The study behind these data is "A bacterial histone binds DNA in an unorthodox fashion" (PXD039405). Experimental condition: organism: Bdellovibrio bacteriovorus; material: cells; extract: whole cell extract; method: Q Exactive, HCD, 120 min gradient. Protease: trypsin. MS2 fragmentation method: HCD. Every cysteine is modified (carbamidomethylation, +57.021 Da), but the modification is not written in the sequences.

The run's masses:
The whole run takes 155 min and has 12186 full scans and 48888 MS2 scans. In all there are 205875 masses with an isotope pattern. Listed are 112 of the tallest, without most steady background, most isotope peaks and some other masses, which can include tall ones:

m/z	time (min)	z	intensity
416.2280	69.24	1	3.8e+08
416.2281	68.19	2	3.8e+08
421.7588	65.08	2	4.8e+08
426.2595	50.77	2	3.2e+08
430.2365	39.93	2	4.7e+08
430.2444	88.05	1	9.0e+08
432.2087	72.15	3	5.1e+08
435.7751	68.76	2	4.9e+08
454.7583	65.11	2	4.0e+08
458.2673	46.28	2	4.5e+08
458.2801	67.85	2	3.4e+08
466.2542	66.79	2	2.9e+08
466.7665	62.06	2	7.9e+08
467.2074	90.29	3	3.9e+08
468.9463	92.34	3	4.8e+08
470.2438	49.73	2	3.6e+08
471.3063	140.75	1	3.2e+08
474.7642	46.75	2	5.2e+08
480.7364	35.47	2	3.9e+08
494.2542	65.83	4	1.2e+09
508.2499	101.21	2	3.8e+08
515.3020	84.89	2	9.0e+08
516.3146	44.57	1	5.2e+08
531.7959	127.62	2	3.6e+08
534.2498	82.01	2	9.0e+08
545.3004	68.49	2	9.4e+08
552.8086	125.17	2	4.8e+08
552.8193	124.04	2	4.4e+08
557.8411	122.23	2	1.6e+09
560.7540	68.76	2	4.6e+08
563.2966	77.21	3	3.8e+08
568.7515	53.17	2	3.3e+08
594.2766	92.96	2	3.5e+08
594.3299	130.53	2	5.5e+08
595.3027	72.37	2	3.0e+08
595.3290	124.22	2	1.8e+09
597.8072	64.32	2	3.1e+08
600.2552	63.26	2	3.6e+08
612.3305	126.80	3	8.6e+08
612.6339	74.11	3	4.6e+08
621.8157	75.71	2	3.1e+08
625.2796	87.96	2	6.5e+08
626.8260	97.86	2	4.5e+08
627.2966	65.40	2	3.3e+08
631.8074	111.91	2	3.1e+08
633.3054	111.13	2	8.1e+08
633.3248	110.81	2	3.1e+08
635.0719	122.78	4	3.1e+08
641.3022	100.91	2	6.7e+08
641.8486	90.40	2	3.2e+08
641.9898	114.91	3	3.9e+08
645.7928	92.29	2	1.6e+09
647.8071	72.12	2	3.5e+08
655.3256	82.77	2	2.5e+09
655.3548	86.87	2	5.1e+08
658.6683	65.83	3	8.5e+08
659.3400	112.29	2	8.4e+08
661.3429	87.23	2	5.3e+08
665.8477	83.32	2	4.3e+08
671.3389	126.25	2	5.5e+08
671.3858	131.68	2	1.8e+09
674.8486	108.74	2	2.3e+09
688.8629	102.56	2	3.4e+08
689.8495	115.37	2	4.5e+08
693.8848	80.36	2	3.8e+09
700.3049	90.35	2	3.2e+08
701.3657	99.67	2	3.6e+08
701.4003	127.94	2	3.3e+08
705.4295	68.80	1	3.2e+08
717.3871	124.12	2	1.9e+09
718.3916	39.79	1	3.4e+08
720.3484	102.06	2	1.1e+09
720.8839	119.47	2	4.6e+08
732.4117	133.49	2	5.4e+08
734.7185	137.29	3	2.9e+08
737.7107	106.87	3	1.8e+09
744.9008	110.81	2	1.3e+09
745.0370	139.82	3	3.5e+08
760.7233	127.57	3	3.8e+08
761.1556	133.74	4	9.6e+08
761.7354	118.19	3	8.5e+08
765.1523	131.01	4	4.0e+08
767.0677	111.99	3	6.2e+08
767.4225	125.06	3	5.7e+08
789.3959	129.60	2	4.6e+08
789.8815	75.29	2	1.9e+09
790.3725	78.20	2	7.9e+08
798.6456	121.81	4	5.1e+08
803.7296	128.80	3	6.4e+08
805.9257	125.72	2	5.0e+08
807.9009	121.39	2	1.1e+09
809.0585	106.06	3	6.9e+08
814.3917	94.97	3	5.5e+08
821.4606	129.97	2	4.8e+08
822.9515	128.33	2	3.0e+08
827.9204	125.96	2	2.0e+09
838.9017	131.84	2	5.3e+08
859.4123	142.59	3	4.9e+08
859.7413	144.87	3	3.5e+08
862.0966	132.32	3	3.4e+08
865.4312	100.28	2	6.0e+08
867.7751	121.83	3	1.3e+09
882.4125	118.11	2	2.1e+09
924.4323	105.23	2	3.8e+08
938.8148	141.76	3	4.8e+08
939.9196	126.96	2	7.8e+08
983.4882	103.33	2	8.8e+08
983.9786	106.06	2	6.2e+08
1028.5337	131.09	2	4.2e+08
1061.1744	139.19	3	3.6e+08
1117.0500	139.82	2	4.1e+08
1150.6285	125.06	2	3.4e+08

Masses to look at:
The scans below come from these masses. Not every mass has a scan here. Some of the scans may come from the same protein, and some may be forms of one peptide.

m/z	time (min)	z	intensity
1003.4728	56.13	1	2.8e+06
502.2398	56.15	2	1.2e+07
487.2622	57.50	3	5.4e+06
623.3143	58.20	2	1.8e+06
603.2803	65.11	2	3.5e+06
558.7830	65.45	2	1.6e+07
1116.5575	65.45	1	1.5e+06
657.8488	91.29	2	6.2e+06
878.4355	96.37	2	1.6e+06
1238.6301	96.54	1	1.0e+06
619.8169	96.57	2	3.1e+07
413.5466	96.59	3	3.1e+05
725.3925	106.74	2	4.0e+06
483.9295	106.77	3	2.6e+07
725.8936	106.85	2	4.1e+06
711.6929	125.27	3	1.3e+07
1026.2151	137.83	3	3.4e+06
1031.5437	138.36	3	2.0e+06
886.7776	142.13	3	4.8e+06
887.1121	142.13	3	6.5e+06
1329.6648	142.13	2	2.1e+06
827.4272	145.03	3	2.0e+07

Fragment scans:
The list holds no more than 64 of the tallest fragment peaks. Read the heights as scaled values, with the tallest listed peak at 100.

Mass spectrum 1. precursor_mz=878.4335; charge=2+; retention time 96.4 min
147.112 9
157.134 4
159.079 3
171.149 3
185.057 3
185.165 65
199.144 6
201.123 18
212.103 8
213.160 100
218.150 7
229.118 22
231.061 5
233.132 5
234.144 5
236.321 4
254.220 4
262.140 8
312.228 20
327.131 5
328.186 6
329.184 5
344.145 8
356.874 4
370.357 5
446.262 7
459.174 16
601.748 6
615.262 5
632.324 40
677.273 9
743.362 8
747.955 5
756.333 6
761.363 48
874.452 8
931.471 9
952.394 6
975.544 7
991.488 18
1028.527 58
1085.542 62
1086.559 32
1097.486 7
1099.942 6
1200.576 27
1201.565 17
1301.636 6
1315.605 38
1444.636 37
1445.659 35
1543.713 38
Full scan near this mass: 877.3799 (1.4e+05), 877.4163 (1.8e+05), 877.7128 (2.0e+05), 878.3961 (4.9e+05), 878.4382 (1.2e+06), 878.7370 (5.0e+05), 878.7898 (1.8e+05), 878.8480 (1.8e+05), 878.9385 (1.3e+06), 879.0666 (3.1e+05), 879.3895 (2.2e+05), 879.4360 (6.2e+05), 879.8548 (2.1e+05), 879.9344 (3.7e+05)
Annotation: 147.11 y1 +K, 218.15 y2 +A, 446.26 y4 +DL, 632.32 y6 +GE, 761.36 y7 +E, 874.45 y8 +I, 931.47 y9 +G, 1028.53 y10 +P, 1085.54 y11 +G, 1200.58 y12 +N[Deamidated], 1315.61 y13 +D, 1444.64 y14 +E, 1543.71 y15 +V, 213.16 b2 +IV, 312.23 b3 +V, 201.12 y2-17, 743.36 y7-18, 185.17 a2, 171.15 VV-28 internal, 199.14 VV internal, 212.10 GPG internal, 229.12 VE internal, 231.06 DN[Deamidated] internal, 327.13 N[Deamidated]GPG internal, 328.19 VVE internal, 344.15 VED internal, 459.17 VEDN[Deamidated] internal
Leading candidate: IVVEDN[Deamidated]GPGIEGEDLAK (99%)

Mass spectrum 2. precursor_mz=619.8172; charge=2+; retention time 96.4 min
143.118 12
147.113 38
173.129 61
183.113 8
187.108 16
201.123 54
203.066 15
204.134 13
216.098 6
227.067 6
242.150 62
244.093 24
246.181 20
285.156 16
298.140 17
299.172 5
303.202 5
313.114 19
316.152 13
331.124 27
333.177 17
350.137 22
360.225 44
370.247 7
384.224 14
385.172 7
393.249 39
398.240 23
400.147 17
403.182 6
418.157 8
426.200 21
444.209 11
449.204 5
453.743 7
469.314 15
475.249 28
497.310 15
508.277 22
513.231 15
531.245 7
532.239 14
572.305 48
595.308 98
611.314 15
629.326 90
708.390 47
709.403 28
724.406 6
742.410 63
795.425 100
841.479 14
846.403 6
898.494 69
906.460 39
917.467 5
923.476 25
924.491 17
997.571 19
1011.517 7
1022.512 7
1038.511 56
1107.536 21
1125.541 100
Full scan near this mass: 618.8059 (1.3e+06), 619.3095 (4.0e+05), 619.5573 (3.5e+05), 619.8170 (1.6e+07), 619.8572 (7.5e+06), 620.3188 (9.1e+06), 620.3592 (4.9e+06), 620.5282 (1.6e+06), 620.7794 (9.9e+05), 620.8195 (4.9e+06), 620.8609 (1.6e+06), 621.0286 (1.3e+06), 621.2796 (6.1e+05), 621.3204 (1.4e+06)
Annotation: 147.11 y1 +K, 246.18 y2 +V, 393.25 y3 +F, 508.28 y4 +D, 595.31 y5 +S, 708.39 y6 +I, 795.43 y7 +S, 923.48 y8 +Q, 1038.51 y9 +D, 1125.54 y10 +S, 201.12 b2 +IS, 316.15 b3 +D, 444.21 b4 +Q, 531.25 b5 +S, 906.46 y8-17, 1107.54 y10-18, 183.11 b2-18, 298.14 b3-18, 426.20 b4-18, 513.23 b5-18, 173.13 a2, 203.07 SD internal, 216.10 QS internal, 244.09 DQ internal, 313.11 SDQ-18 internal, 331.12 SDQ internal, 350.14 SDF internal, 403.18 SISD internal, 418.16 SDQS internal, 449.20 SDFV internal
Leading candidate: ISDQSISDFVK (99%)

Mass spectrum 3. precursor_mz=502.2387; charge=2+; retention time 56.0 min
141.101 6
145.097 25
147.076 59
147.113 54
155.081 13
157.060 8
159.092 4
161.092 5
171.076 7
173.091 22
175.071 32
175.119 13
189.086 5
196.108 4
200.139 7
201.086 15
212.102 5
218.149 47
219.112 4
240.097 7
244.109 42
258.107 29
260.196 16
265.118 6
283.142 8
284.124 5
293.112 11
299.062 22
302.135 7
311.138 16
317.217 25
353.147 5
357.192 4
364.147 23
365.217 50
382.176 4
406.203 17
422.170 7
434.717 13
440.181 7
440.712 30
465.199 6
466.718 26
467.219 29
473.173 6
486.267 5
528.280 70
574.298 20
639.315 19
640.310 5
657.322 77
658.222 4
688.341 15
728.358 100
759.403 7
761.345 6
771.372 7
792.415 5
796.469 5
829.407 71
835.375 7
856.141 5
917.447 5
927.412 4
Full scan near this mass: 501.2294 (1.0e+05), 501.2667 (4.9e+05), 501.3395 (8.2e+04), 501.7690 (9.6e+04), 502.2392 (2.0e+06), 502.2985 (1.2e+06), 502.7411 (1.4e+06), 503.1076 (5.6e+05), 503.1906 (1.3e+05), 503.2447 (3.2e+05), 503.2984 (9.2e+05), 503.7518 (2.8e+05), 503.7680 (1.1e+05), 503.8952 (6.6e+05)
Annotation: 147.11 y1 +K, 218.15 y2 +A, 365.22 y3 +F, 528.28 y4 +Y, 657.32 y5 +E, 728.36 y6 +A, 829.41 y7 +T, 175.07 b2 +SS, 200.14 y2-18, 639.32 y5-18, 406.20 y7-18^2+, 157.06 b2-18, 258.11 b3-18, 147.08 a2, 145.10 TA-28 internal, 155.08 TA-18 internal, 161.09 ST-28 internal, 171.08 ST-18 internal, 173.09 TA internal, 189.09 ST internal, 201.09 AE internal, 219.11 FA internal, 265.12 EY-28 internal, 283.14 YF-28 internal, 284.12 TAE-18 internal, 293.11 EY internal, 302.14 TAE internal, 311.14 YF internal, 364.15 AEY internal, 382.18 YFA internal, 422.17 EYF-18 internal, 440.18 EYF internal, 465.20 TAEY internal
Leading candidate: SSTAEYFAK (99%)

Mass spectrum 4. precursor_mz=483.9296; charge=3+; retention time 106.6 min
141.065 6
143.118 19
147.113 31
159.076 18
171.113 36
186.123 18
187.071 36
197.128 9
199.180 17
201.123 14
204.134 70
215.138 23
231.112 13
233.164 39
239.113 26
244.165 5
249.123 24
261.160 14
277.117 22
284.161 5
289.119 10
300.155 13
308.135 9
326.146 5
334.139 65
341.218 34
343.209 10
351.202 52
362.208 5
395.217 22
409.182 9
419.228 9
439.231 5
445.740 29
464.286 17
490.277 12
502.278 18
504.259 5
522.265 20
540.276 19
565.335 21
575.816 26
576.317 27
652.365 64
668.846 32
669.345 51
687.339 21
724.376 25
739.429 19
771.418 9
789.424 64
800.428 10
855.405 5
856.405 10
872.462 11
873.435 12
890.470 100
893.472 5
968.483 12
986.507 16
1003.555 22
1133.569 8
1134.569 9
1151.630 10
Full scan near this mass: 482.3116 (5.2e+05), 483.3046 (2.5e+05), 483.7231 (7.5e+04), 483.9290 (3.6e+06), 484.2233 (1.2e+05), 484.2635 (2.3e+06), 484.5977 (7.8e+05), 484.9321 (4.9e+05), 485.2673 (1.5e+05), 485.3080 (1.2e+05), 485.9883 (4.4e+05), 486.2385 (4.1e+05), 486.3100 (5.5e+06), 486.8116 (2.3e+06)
Annotation: 147.11 y1 +K, 204.13 y2 +G, 351.20 y3 +F, 464.29 y4 +L, 565.34 y5 +T, 652.37 y6 +S, 789.42 y7 +H, 395.22 y7^2+, 890.47 y8 +T, 445.74 y8^2+, 1003.56 y9 +I, 502.28 y9^2+, 575.82 y10^2+ +F, 668.85 y12^2+ +GE, 171.11 b2 +LG, 300.16 b3 +E, 186.12 y2-18, 771.42 y7-18, 872.46 y8-18, 968.48 b9-18, 143.12 a2, 159.08 GE-28 internal, 187.07 GE internal, 197.13 IT-18 internal, 215.14 IT internal, 233.16 FI-28 internal, 239.11 TH internal, 249.12 EF-28 internal, 261.16 FI internal, 277.12 EF internal, 308.14 THS-18 internal, 326.15 THS internal, 334.14 GEF internal, 362.21 FIT internal, 419.23 TLFG internal, 439.23 ITHS internal, 576.32 y10^2+ M+1, 669.35 y12^2+ M+1
Leading candidate: LGEFITHSTLFGK (99%)

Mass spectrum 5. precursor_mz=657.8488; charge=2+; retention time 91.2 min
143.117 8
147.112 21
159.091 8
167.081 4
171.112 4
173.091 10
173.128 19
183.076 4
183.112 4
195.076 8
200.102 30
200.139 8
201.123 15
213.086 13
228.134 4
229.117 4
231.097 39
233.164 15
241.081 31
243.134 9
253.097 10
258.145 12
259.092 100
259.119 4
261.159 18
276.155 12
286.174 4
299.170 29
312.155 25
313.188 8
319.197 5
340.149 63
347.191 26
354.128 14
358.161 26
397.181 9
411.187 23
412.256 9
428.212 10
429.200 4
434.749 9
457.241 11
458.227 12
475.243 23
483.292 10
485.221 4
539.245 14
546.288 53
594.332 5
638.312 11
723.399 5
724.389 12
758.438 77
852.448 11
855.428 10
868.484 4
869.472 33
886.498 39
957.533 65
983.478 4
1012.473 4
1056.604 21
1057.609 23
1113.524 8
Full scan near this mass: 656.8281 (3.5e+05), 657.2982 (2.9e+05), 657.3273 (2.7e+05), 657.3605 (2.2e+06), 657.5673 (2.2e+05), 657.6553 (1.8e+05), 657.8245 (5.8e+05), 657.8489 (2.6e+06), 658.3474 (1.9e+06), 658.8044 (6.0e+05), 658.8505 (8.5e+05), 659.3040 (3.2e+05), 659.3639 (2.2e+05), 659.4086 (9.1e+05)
Annotation: 147.11 y1 +K, 276.16 y2 +E, 347.19 y3 +A, 546.29 y5 +AQ, 758.44 y7 +VL, 886.50 y8 +Q, 957.53 y9 +A, 1056.60 y10 +V, 259.09 b2 +EE, 358.16 b3 +V, 429.20 b4 +A, 258.15 y2-18, 457.24 y4-18, 458.23 y4-17, 868.48 y8-18, 869.47 y8-17, 434.75 y8-18^2+, 241.08 b2-18, 340.15 b3-18, 411.19 b4-18, 539.25 b5-18, 638.31 b6-18, 231.10 a2, 143.12 VA-28 internal, 171.11 VA internal, 200.10 AQ internal, 200.14 QV-28 internal, 201.12 EV-28 internal, 228.13 QV internal, 229.12 EV internal, 299.17 VAQ internal, 313.19 LAQ internal, 412.26 AQVL internal, 428.21 EVAQ internal, 1057.61 y10 M+1
Leading candidate: EEVAQVLAQAEK (99%)

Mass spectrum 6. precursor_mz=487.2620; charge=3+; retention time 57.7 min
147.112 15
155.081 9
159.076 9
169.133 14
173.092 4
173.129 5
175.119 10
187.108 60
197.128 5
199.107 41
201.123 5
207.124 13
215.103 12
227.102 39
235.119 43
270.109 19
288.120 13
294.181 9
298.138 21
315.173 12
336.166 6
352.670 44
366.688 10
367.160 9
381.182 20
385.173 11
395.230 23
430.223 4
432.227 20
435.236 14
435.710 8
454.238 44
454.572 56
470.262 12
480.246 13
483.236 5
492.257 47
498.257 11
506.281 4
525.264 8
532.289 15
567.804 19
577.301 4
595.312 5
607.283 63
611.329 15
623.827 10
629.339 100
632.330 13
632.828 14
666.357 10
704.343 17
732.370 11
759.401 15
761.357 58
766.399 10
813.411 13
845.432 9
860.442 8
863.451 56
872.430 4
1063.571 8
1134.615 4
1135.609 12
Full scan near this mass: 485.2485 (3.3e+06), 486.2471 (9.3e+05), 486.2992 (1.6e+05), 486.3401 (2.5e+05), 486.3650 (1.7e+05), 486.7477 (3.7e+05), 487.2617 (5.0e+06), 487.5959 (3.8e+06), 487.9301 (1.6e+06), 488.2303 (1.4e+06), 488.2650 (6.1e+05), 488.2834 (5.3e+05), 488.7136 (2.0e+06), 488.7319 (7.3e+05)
Annotation: 147.11 y1 +K, 294.18 y2 +F, 395.23 y3 +T, 532.29 y4 +H, 629.34 y5 +P, 315.17 y5^2+, 766.40 y6 +H, 863.45 y7 +P, 432.23 y7^2+, 1063.57 y9 +SL, 1134.62 y10 +A, 567.80 y10^2+, 632.33 y11^2+ +E, 454.24 y12^3+ +P, 197.13 b2 +VP, 611.33 y5-18, 845.43 y7-18, 813.41 b8-18, 169.13 a2, 270.11 EAS-18 internal, 288.12 EAS internal, 298.14 PEA internal, 336.17 PHT internal, 385.17 PEAS internal, 435.24 SLPH internal, 483.24 PHTF internal, 498.26 PEASL internal, 595.31 PEASLP internal, 454.57 y12^3+ M+1, 632.83 y11^2+ M+1
Leading candidate: VPEASLPHPHTFK (99%)

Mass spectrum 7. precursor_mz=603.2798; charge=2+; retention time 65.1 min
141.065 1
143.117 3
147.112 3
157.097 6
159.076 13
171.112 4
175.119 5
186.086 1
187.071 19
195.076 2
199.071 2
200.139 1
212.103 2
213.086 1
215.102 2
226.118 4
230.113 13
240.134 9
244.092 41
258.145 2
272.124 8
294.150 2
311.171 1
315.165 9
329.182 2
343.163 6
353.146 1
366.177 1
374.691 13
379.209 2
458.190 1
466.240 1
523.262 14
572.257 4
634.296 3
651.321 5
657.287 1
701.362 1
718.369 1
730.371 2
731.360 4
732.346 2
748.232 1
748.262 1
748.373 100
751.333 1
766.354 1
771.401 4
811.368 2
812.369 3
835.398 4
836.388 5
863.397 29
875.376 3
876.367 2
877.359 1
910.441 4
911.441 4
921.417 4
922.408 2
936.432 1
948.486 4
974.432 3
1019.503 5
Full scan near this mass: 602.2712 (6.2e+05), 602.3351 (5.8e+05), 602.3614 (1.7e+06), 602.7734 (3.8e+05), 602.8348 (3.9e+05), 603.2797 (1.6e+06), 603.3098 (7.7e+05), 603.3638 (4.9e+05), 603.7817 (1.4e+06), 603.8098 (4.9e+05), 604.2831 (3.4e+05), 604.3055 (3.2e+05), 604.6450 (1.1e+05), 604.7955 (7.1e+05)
Annotation: 175.12 y1 +R, 379.21 y3 +GF, 466.24 y4 +S, 523.26 y5 +G, 651.32 y6 +Q, 748.37 y7 +P, 374.69 y7^2+, 863.40 y8 +D, 187.07 b2 +DA, 244.09 b3 +G, 343.16 b4 +V, 458.19 b5 +D, 634.30 y6-17, 366.18 y7-17^2+, 159.08 a2, 315.17 a4, 157.10 GV internal, 186.09 QG internal, 213.09 DP internal, 215.10 VD internal, 226.12 PQ internal, 272.12 GVD internal
Leading candidate: DAGVDPQGSGFR (99%)

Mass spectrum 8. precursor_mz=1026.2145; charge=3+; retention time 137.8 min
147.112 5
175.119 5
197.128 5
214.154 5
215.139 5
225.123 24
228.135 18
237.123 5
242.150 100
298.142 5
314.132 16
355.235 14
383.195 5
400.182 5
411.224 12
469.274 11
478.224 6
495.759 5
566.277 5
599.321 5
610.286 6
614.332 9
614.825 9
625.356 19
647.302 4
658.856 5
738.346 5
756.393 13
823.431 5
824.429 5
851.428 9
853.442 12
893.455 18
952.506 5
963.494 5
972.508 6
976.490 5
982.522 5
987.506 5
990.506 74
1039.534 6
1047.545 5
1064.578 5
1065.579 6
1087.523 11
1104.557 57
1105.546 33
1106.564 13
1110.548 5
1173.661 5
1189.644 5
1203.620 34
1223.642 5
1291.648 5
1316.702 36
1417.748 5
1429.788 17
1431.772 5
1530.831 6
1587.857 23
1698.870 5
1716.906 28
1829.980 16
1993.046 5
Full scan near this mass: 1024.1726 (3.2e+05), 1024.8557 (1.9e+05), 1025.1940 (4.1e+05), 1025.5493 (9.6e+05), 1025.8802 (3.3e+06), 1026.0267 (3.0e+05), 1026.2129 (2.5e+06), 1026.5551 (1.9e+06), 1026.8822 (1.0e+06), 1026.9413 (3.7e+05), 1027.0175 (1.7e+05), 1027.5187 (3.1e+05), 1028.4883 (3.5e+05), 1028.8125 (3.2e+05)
Annotation: 147.11 y1 +K, 411.22 y3 +TY, 625.36 y5 +TI, 756.39 y6 +M, 893.46 y7 +H, 990.51 y8 +P, 495.76 y8^2+, 1104.56 y9 +N, 1203.62 y10 +V, 1316.70 y11 +L, 658.86 y11^2+, 1429.79 y12 +I, 1530.83 y13 +T, 1587.86 y14 +G, 1716.91 y15 +E, 1829.98 y16 +I, 1993.05 y17 +Y, 1047.55 y18^2+ +T, 242.15 b2 +IQ, 355.24 b3 +L, 469.27 b4 +N, 1087.52 y9-17, 225.12 b2-17, 738.35 b8-17, 851.43 b9-17, 1064.58 b11-18, 214.15 a2, 197.13 LT-18 internal, 215.14 LT internal, 228.14 LN internal, 400.18 LNGD internal, 1065.58 b11-18 M+1
Leading candidate: IQLNGDGGLLTYIEGTILVNPHMTITYK selected as M+2 (95%)

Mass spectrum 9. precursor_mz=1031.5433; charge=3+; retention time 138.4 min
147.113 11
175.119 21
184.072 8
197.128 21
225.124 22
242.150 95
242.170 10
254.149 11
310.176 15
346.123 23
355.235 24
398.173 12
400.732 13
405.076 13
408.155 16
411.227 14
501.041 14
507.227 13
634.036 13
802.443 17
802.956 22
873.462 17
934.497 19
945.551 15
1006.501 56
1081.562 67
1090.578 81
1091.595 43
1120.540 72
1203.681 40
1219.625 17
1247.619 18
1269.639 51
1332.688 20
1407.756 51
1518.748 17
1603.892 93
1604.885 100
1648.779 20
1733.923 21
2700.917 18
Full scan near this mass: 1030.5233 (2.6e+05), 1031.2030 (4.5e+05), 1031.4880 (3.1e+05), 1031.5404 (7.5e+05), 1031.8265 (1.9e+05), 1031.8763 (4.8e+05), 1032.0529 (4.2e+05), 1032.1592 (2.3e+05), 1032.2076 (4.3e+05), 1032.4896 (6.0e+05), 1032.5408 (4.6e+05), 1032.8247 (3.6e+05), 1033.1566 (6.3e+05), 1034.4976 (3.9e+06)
Annotation: 147.11 y1 +K, 310.18 y2 +Y, 411.23 y3 +T, 1006.50 y8, 1120.54 y9 +N, 1219.63 y10 +V, 1332.69 y11 +L, 802.44 y14^2+ +GTI, 242.15 b2 +IQ, 355.24 b3 +L, 254.15 y4-17^2+, 225.12 b2-17
Leading candidate: IQLN[Deamidated]GDGGLLTYIEGTILVNPHM[Oxidation]TITYK selected as M+1 (60%) / IQLNGDGGLLTYIEGTILVNPHM[Oxidation]TITYK selected as M+2 (25%)

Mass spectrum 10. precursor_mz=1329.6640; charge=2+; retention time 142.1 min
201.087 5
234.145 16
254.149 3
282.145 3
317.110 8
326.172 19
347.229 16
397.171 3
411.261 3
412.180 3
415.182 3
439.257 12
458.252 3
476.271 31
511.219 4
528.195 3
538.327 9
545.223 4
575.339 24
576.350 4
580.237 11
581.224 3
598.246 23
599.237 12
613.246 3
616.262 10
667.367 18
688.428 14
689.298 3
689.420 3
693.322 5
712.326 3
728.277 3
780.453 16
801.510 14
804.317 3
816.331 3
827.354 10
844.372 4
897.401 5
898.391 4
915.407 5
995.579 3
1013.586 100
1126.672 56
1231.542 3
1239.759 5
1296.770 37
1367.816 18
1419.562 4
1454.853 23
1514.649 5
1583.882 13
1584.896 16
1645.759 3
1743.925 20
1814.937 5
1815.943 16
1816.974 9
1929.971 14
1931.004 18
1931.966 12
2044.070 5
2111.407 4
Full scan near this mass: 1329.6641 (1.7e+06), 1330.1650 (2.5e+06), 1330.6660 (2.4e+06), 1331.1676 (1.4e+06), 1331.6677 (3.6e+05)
Annotation: 234.15 y2 +SK, 347.23 y3 +I, 476.27 y4 +E, 575.34 y5 +V, 688.43 y6 +L, 801.51 y7 +L, 1013.59 y9 +PD, 1126.67 y10 +L, 1239.76 y11 +I, 1296.77 y12 +G, 1367.82 y13 +A, 1454.85 y14 +S, 1583.88 y15 +E, 1743.93 y16 +C, 1814.94 y17 +A, 1929.97 y18 +D, 201.09 b2 +EA, 415.18 b4 +VD, 616.26 b6 +NS, 844.37 b8 +LD, 915.41 b9 +A, 1419.56 b14, 1645.76 b16 +IL, 458.25 y4-18, 995.58 y9-18, 282.15 b3-18, 397.17 b4-18, 511.22 b5-18, 598.25 b6-18, 599.24 b6-17, 712.33 b7-17, 827.35 b8-17, 897.40 b9-18, 898.39 b9-17, 1514.65 b15-18, 317.11 DNS internal, 326.17 LPD internal, 439.26 ILPD internal, 538.33 PDLLV internal, 667.37 PDLLVE internal, 1584.90 y15 M+1
Leading candidate: EAVDNSLDACESAGILPDLLVEISK (99%)

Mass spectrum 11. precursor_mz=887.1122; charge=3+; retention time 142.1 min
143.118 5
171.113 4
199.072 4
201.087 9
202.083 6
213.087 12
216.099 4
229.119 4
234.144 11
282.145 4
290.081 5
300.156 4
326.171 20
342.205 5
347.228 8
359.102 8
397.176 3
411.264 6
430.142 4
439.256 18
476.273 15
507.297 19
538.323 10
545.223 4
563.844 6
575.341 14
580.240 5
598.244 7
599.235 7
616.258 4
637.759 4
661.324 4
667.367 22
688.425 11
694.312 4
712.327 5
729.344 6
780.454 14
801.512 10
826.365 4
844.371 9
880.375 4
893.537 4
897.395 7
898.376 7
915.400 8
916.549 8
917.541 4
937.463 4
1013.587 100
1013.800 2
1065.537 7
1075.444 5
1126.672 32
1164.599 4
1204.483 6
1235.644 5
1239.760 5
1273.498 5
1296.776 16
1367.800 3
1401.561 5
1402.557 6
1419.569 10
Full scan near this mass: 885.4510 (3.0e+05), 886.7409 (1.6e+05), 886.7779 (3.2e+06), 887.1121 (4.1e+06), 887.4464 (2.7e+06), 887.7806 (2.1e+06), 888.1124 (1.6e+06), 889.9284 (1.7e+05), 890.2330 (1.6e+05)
Annotation: 234.14 y2 +SK, 347.23 y3 +I, 476.27 y4 +E, 575.34 y5 +V, 688.43 y6 +L, 801.51 y7 +L, 916.55 y8 +D, 1013.59 y9 +P, 507.30 y9^2+, 1126.67 y10 +L, 563.84 y10^2+, 1239.76 y11 +I, 1296.78 y12 +G, 1367.80 y13 +A, 201.09 b2 +EA, 300.16 b3 +V, 616.26 b6 +DNS, 729.34 b7 +L, 844.37 b8 +D, 915.40 b9 +A, 1075.44 b10 +C, 1204.48 b11 +E, 1419.57 b14 +SAG, 282.15 b3-18, 397.18 b4-18, 598.24 b6-18, 599.24 b6-17, 712.33 b7-17, 826.37 b8-18, 897.40 b9-18, 898.38 b9-17, 1273.50 b12-18, 1401.56 b14-18, 1402.56 b14-17, 143.12 AV-28 internal, 171.11 AV internal, 202.08 NS internal, 213.09 PD internal, 216.10 SAG internal, 229.12 LD internal, 290.08 CE internal, 326.17 LPD internal, 342.21 DLL internal, 439.26 ILPD internal, 538.32 PDLLV internal, 667.37 PDLLVE internal
Leading candidate: EAVDNSLDACESAGILPDLLVEISK selected as M+1 (99%)

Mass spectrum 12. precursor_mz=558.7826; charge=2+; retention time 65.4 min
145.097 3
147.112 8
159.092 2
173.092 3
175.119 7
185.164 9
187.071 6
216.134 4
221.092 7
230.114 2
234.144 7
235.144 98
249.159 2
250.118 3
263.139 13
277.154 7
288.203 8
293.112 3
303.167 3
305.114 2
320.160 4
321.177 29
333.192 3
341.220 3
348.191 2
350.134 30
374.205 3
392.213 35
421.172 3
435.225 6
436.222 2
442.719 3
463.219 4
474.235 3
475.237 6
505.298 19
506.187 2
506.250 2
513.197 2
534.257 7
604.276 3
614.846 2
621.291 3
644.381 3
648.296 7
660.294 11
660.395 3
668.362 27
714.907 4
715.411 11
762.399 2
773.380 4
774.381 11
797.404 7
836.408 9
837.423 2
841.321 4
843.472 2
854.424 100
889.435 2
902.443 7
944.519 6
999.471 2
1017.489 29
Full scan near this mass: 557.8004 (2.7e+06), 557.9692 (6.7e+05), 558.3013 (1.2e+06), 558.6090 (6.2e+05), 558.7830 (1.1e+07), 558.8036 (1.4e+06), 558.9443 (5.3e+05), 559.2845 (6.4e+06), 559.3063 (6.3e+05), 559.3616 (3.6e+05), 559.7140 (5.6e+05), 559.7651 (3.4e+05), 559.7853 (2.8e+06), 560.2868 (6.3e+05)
Annotation: 147.11 y1 +K, 234.14 y2 +S, 321.18 y3 +S, 392.21 y4 +A, 505.30 y5 +L, 668.36 y6 +Y, 797.40 y7 +E, 854.42 y8 +G, 1017.49 y9 +Y, 263.14 b2 +VY, 320.16 b3 +G, 216.13 y2-18, 303.17 y3-18, 374.21 y4-18, 836.41 y8-18, 999.47 y9-18, 235.14 a2, 187.07 GE internal, 221.09 YG internal, 249.16 YL-28 internal, 277.15 YL internal, 293.11 EY internal, 348.19 YLA internal, 350.13 YGE internal, 435.23 YLAS internal, 463.22 GEYL internal, 513.20 YGEY internal
Leading candidate: VYGEYLASSK (99%)

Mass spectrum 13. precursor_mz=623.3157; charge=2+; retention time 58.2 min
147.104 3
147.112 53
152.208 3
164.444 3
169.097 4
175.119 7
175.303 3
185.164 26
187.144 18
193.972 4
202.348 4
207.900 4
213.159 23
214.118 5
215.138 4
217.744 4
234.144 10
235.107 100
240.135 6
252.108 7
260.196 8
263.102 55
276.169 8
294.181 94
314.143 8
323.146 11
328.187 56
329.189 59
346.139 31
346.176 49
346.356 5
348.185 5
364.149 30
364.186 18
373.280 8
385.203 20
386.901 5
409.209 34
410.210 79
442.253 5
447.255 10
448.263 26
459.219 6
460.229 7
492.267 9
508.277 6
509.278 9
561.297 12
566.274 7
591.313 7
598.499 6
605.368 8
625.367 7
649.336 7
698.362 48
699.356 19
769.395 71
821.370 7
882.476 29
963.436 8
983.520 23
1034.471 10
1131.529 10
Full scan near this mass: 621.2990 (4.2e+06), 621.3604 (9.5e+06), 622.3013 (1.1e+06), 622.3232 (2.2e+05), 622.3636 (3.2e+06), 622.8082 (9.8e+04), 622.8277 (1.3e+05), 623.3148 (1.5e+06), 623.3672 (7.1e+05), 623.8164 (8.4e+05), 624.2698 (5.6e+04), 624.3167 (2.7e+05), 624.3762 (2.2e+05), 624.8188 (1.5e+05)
Annotation: 147.11 y1 +K, 234.14 y2 +S, 348.19 y3 +N, 447.26 y4 +V, 561.30 y5 +N, 698.36 y6 +H, 769.40 y7 +A, 385.20 y7^2+, 882.48 y8 +I, 983.52 y9 +T, 492.27 y9^2+, 263.10 b2 +DF, 364.15 b3 +T, 346.14 b3-18, 459.22 b4-18, 235.11 a2, 187.14 TI-28 internal, 214.12 NV internal, 215.14 TI internal, 252.11 HN internal, 323.15 AHN internal
Leading candidate: DFTIAHNVNSK (99%)

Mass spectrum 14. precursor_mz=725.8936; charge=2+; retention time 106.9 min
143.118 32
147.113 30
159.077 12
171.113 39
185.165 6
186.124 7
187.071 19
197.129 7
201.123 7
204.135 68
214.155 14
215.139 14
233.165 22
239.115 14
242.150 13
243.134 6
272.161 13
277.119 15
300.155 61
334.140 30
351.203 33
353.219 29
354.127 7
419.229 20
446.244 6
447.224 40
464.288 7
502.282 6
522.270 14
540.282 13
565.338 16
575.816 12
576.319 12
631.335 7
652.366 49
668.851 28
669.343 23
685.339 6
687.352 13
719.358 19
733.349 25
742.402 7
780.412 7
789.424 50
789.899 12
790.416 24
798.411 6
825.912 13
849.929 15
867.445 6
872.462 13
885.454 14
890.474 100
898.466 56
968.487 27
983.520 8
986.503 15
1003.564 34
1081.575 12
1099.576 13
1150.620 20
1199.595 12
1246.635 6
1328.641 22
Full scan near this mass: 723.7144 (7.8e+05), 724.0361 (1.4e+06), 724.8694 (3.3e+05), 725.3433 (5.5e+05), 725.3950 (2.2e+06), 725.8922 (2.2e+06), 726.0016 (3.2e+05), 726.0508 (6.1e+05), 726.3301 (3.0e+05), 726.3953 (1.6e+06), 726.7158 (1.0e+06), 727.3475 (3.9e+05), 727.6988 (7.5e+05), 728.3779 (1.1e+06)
Annotation: 147.11 y1 +K, 204.14 y2 +G, 351.20 y3 +F, 464.29 y4 +L, 565.34 y5 +T, 652.37 y6 +S, 789.42 y7 +H, 890.47 y8 +T, 1003.56 y9 +I, 502.28 y9^2+, 1150.62 y10 +F, 575.82 y10^2+, 668.85 y12^2+ +GE, 171.11 b2 +LG, 300.16 b3 +E, 447.22 b4 +F, 798.41 b7 +ITH, 885.45 b8 +S, 986.50 b9 +T, 1099.58 b10 +L, 1246.64 b11 +F, 186.12 y2-18, 872.46 y8-18, 631.34 y11-18^2+, 780.41 b7-18, 867.45 b8-18, 968.49 b9-18, 1081.58 b10-18, 143.12 a2, 272.16 a3, 419.23 a4, 159.08 GE-28 internal, 187.07 GE internal, 197.13 IT-18 internal, 215.14 IT internal, 239.12 TH internal, 277.12 EF internal, 334.14 GEF internal, 576.32 y10^2+ M+1
Leading candidate: LGEFITHSTLFGK selected as M+1 (99%)

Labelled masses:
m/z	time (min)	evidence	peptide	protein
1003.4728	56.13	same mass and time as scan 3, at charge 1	SSTAEYFAK	top6B
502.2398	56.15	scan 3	SSTAEYFAK	top6B
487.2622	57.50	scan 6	VPEASLPHPHTFK	top6B
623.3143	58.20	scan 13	DFTIAHNVNSK	VOC domain-containing protein (Q6MHB8)
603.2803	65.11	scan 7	DAGVDPQGSGFR	VOC domain-containing protein (Q6MHB8)
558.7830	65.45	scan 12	VYGEYLASSK	top6B
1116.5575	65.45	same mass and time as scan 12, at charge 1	VYGEYLASSK	top6B
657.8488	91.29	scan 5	EEVAQVLAQAEK	VOC domain-containing protein (Q6MHB8)
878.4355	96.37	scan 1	IVVEDN[Deamidated]GPGIEGEDLAK	top6B
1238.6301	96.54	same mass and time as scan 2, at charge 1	ISDQSISDFVK	top6B
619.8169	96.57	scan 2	ISDQSISDFVK	top6B
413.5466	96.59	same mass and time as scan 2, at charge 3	ISDQSISDFVK	top6B
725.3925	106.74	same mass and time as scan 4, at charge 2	LGEFITHSTLFGK	top6B
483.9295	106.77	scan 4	LGEFITHSTLFGK	top6B
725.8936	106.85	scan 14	LGEFITHSTLFGK selected as M+1	top6B
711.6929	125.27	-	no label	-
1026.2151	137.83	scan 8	IQLNGDGGLLTYIEGTILVNPHMTITYK selected as M+2	top6B
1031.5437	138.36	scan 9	IQLN[Deamidated]GDGGLLTYIEGTILVNPHM[Oxidation]TITYK selected as M+1 (uncertain)	top6B
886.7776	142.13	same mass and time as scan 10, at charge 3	EAVDNSLDACESAGILPDLLVEISK	top6B
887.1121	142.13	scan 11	EAVDNSLDACESAGILPDLLVEISK selected as M+1	top6B
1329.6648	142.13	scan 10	EAVDNSLDACESAGILPDLLVEISK	top6B
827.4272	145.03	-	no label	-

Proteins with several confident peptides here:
- Scans 1, 2, 3, 4, 6, 8, 9, 10, 11, 12 and 14: 8 peptides of Type 2 DNA topoisomerase 6 subunit B (top6B, Q6MJB6). These scans cover residues 7-15, 35-59, 73-99, 181-208, 227-252 and 266-276 of its 589 residues.
- Scans 5, 7 and 13: 3 peptides of VOC domain-containing protein (Bd3632, Q6MHB8). These scans cover residues 66-100 of its 148 residues.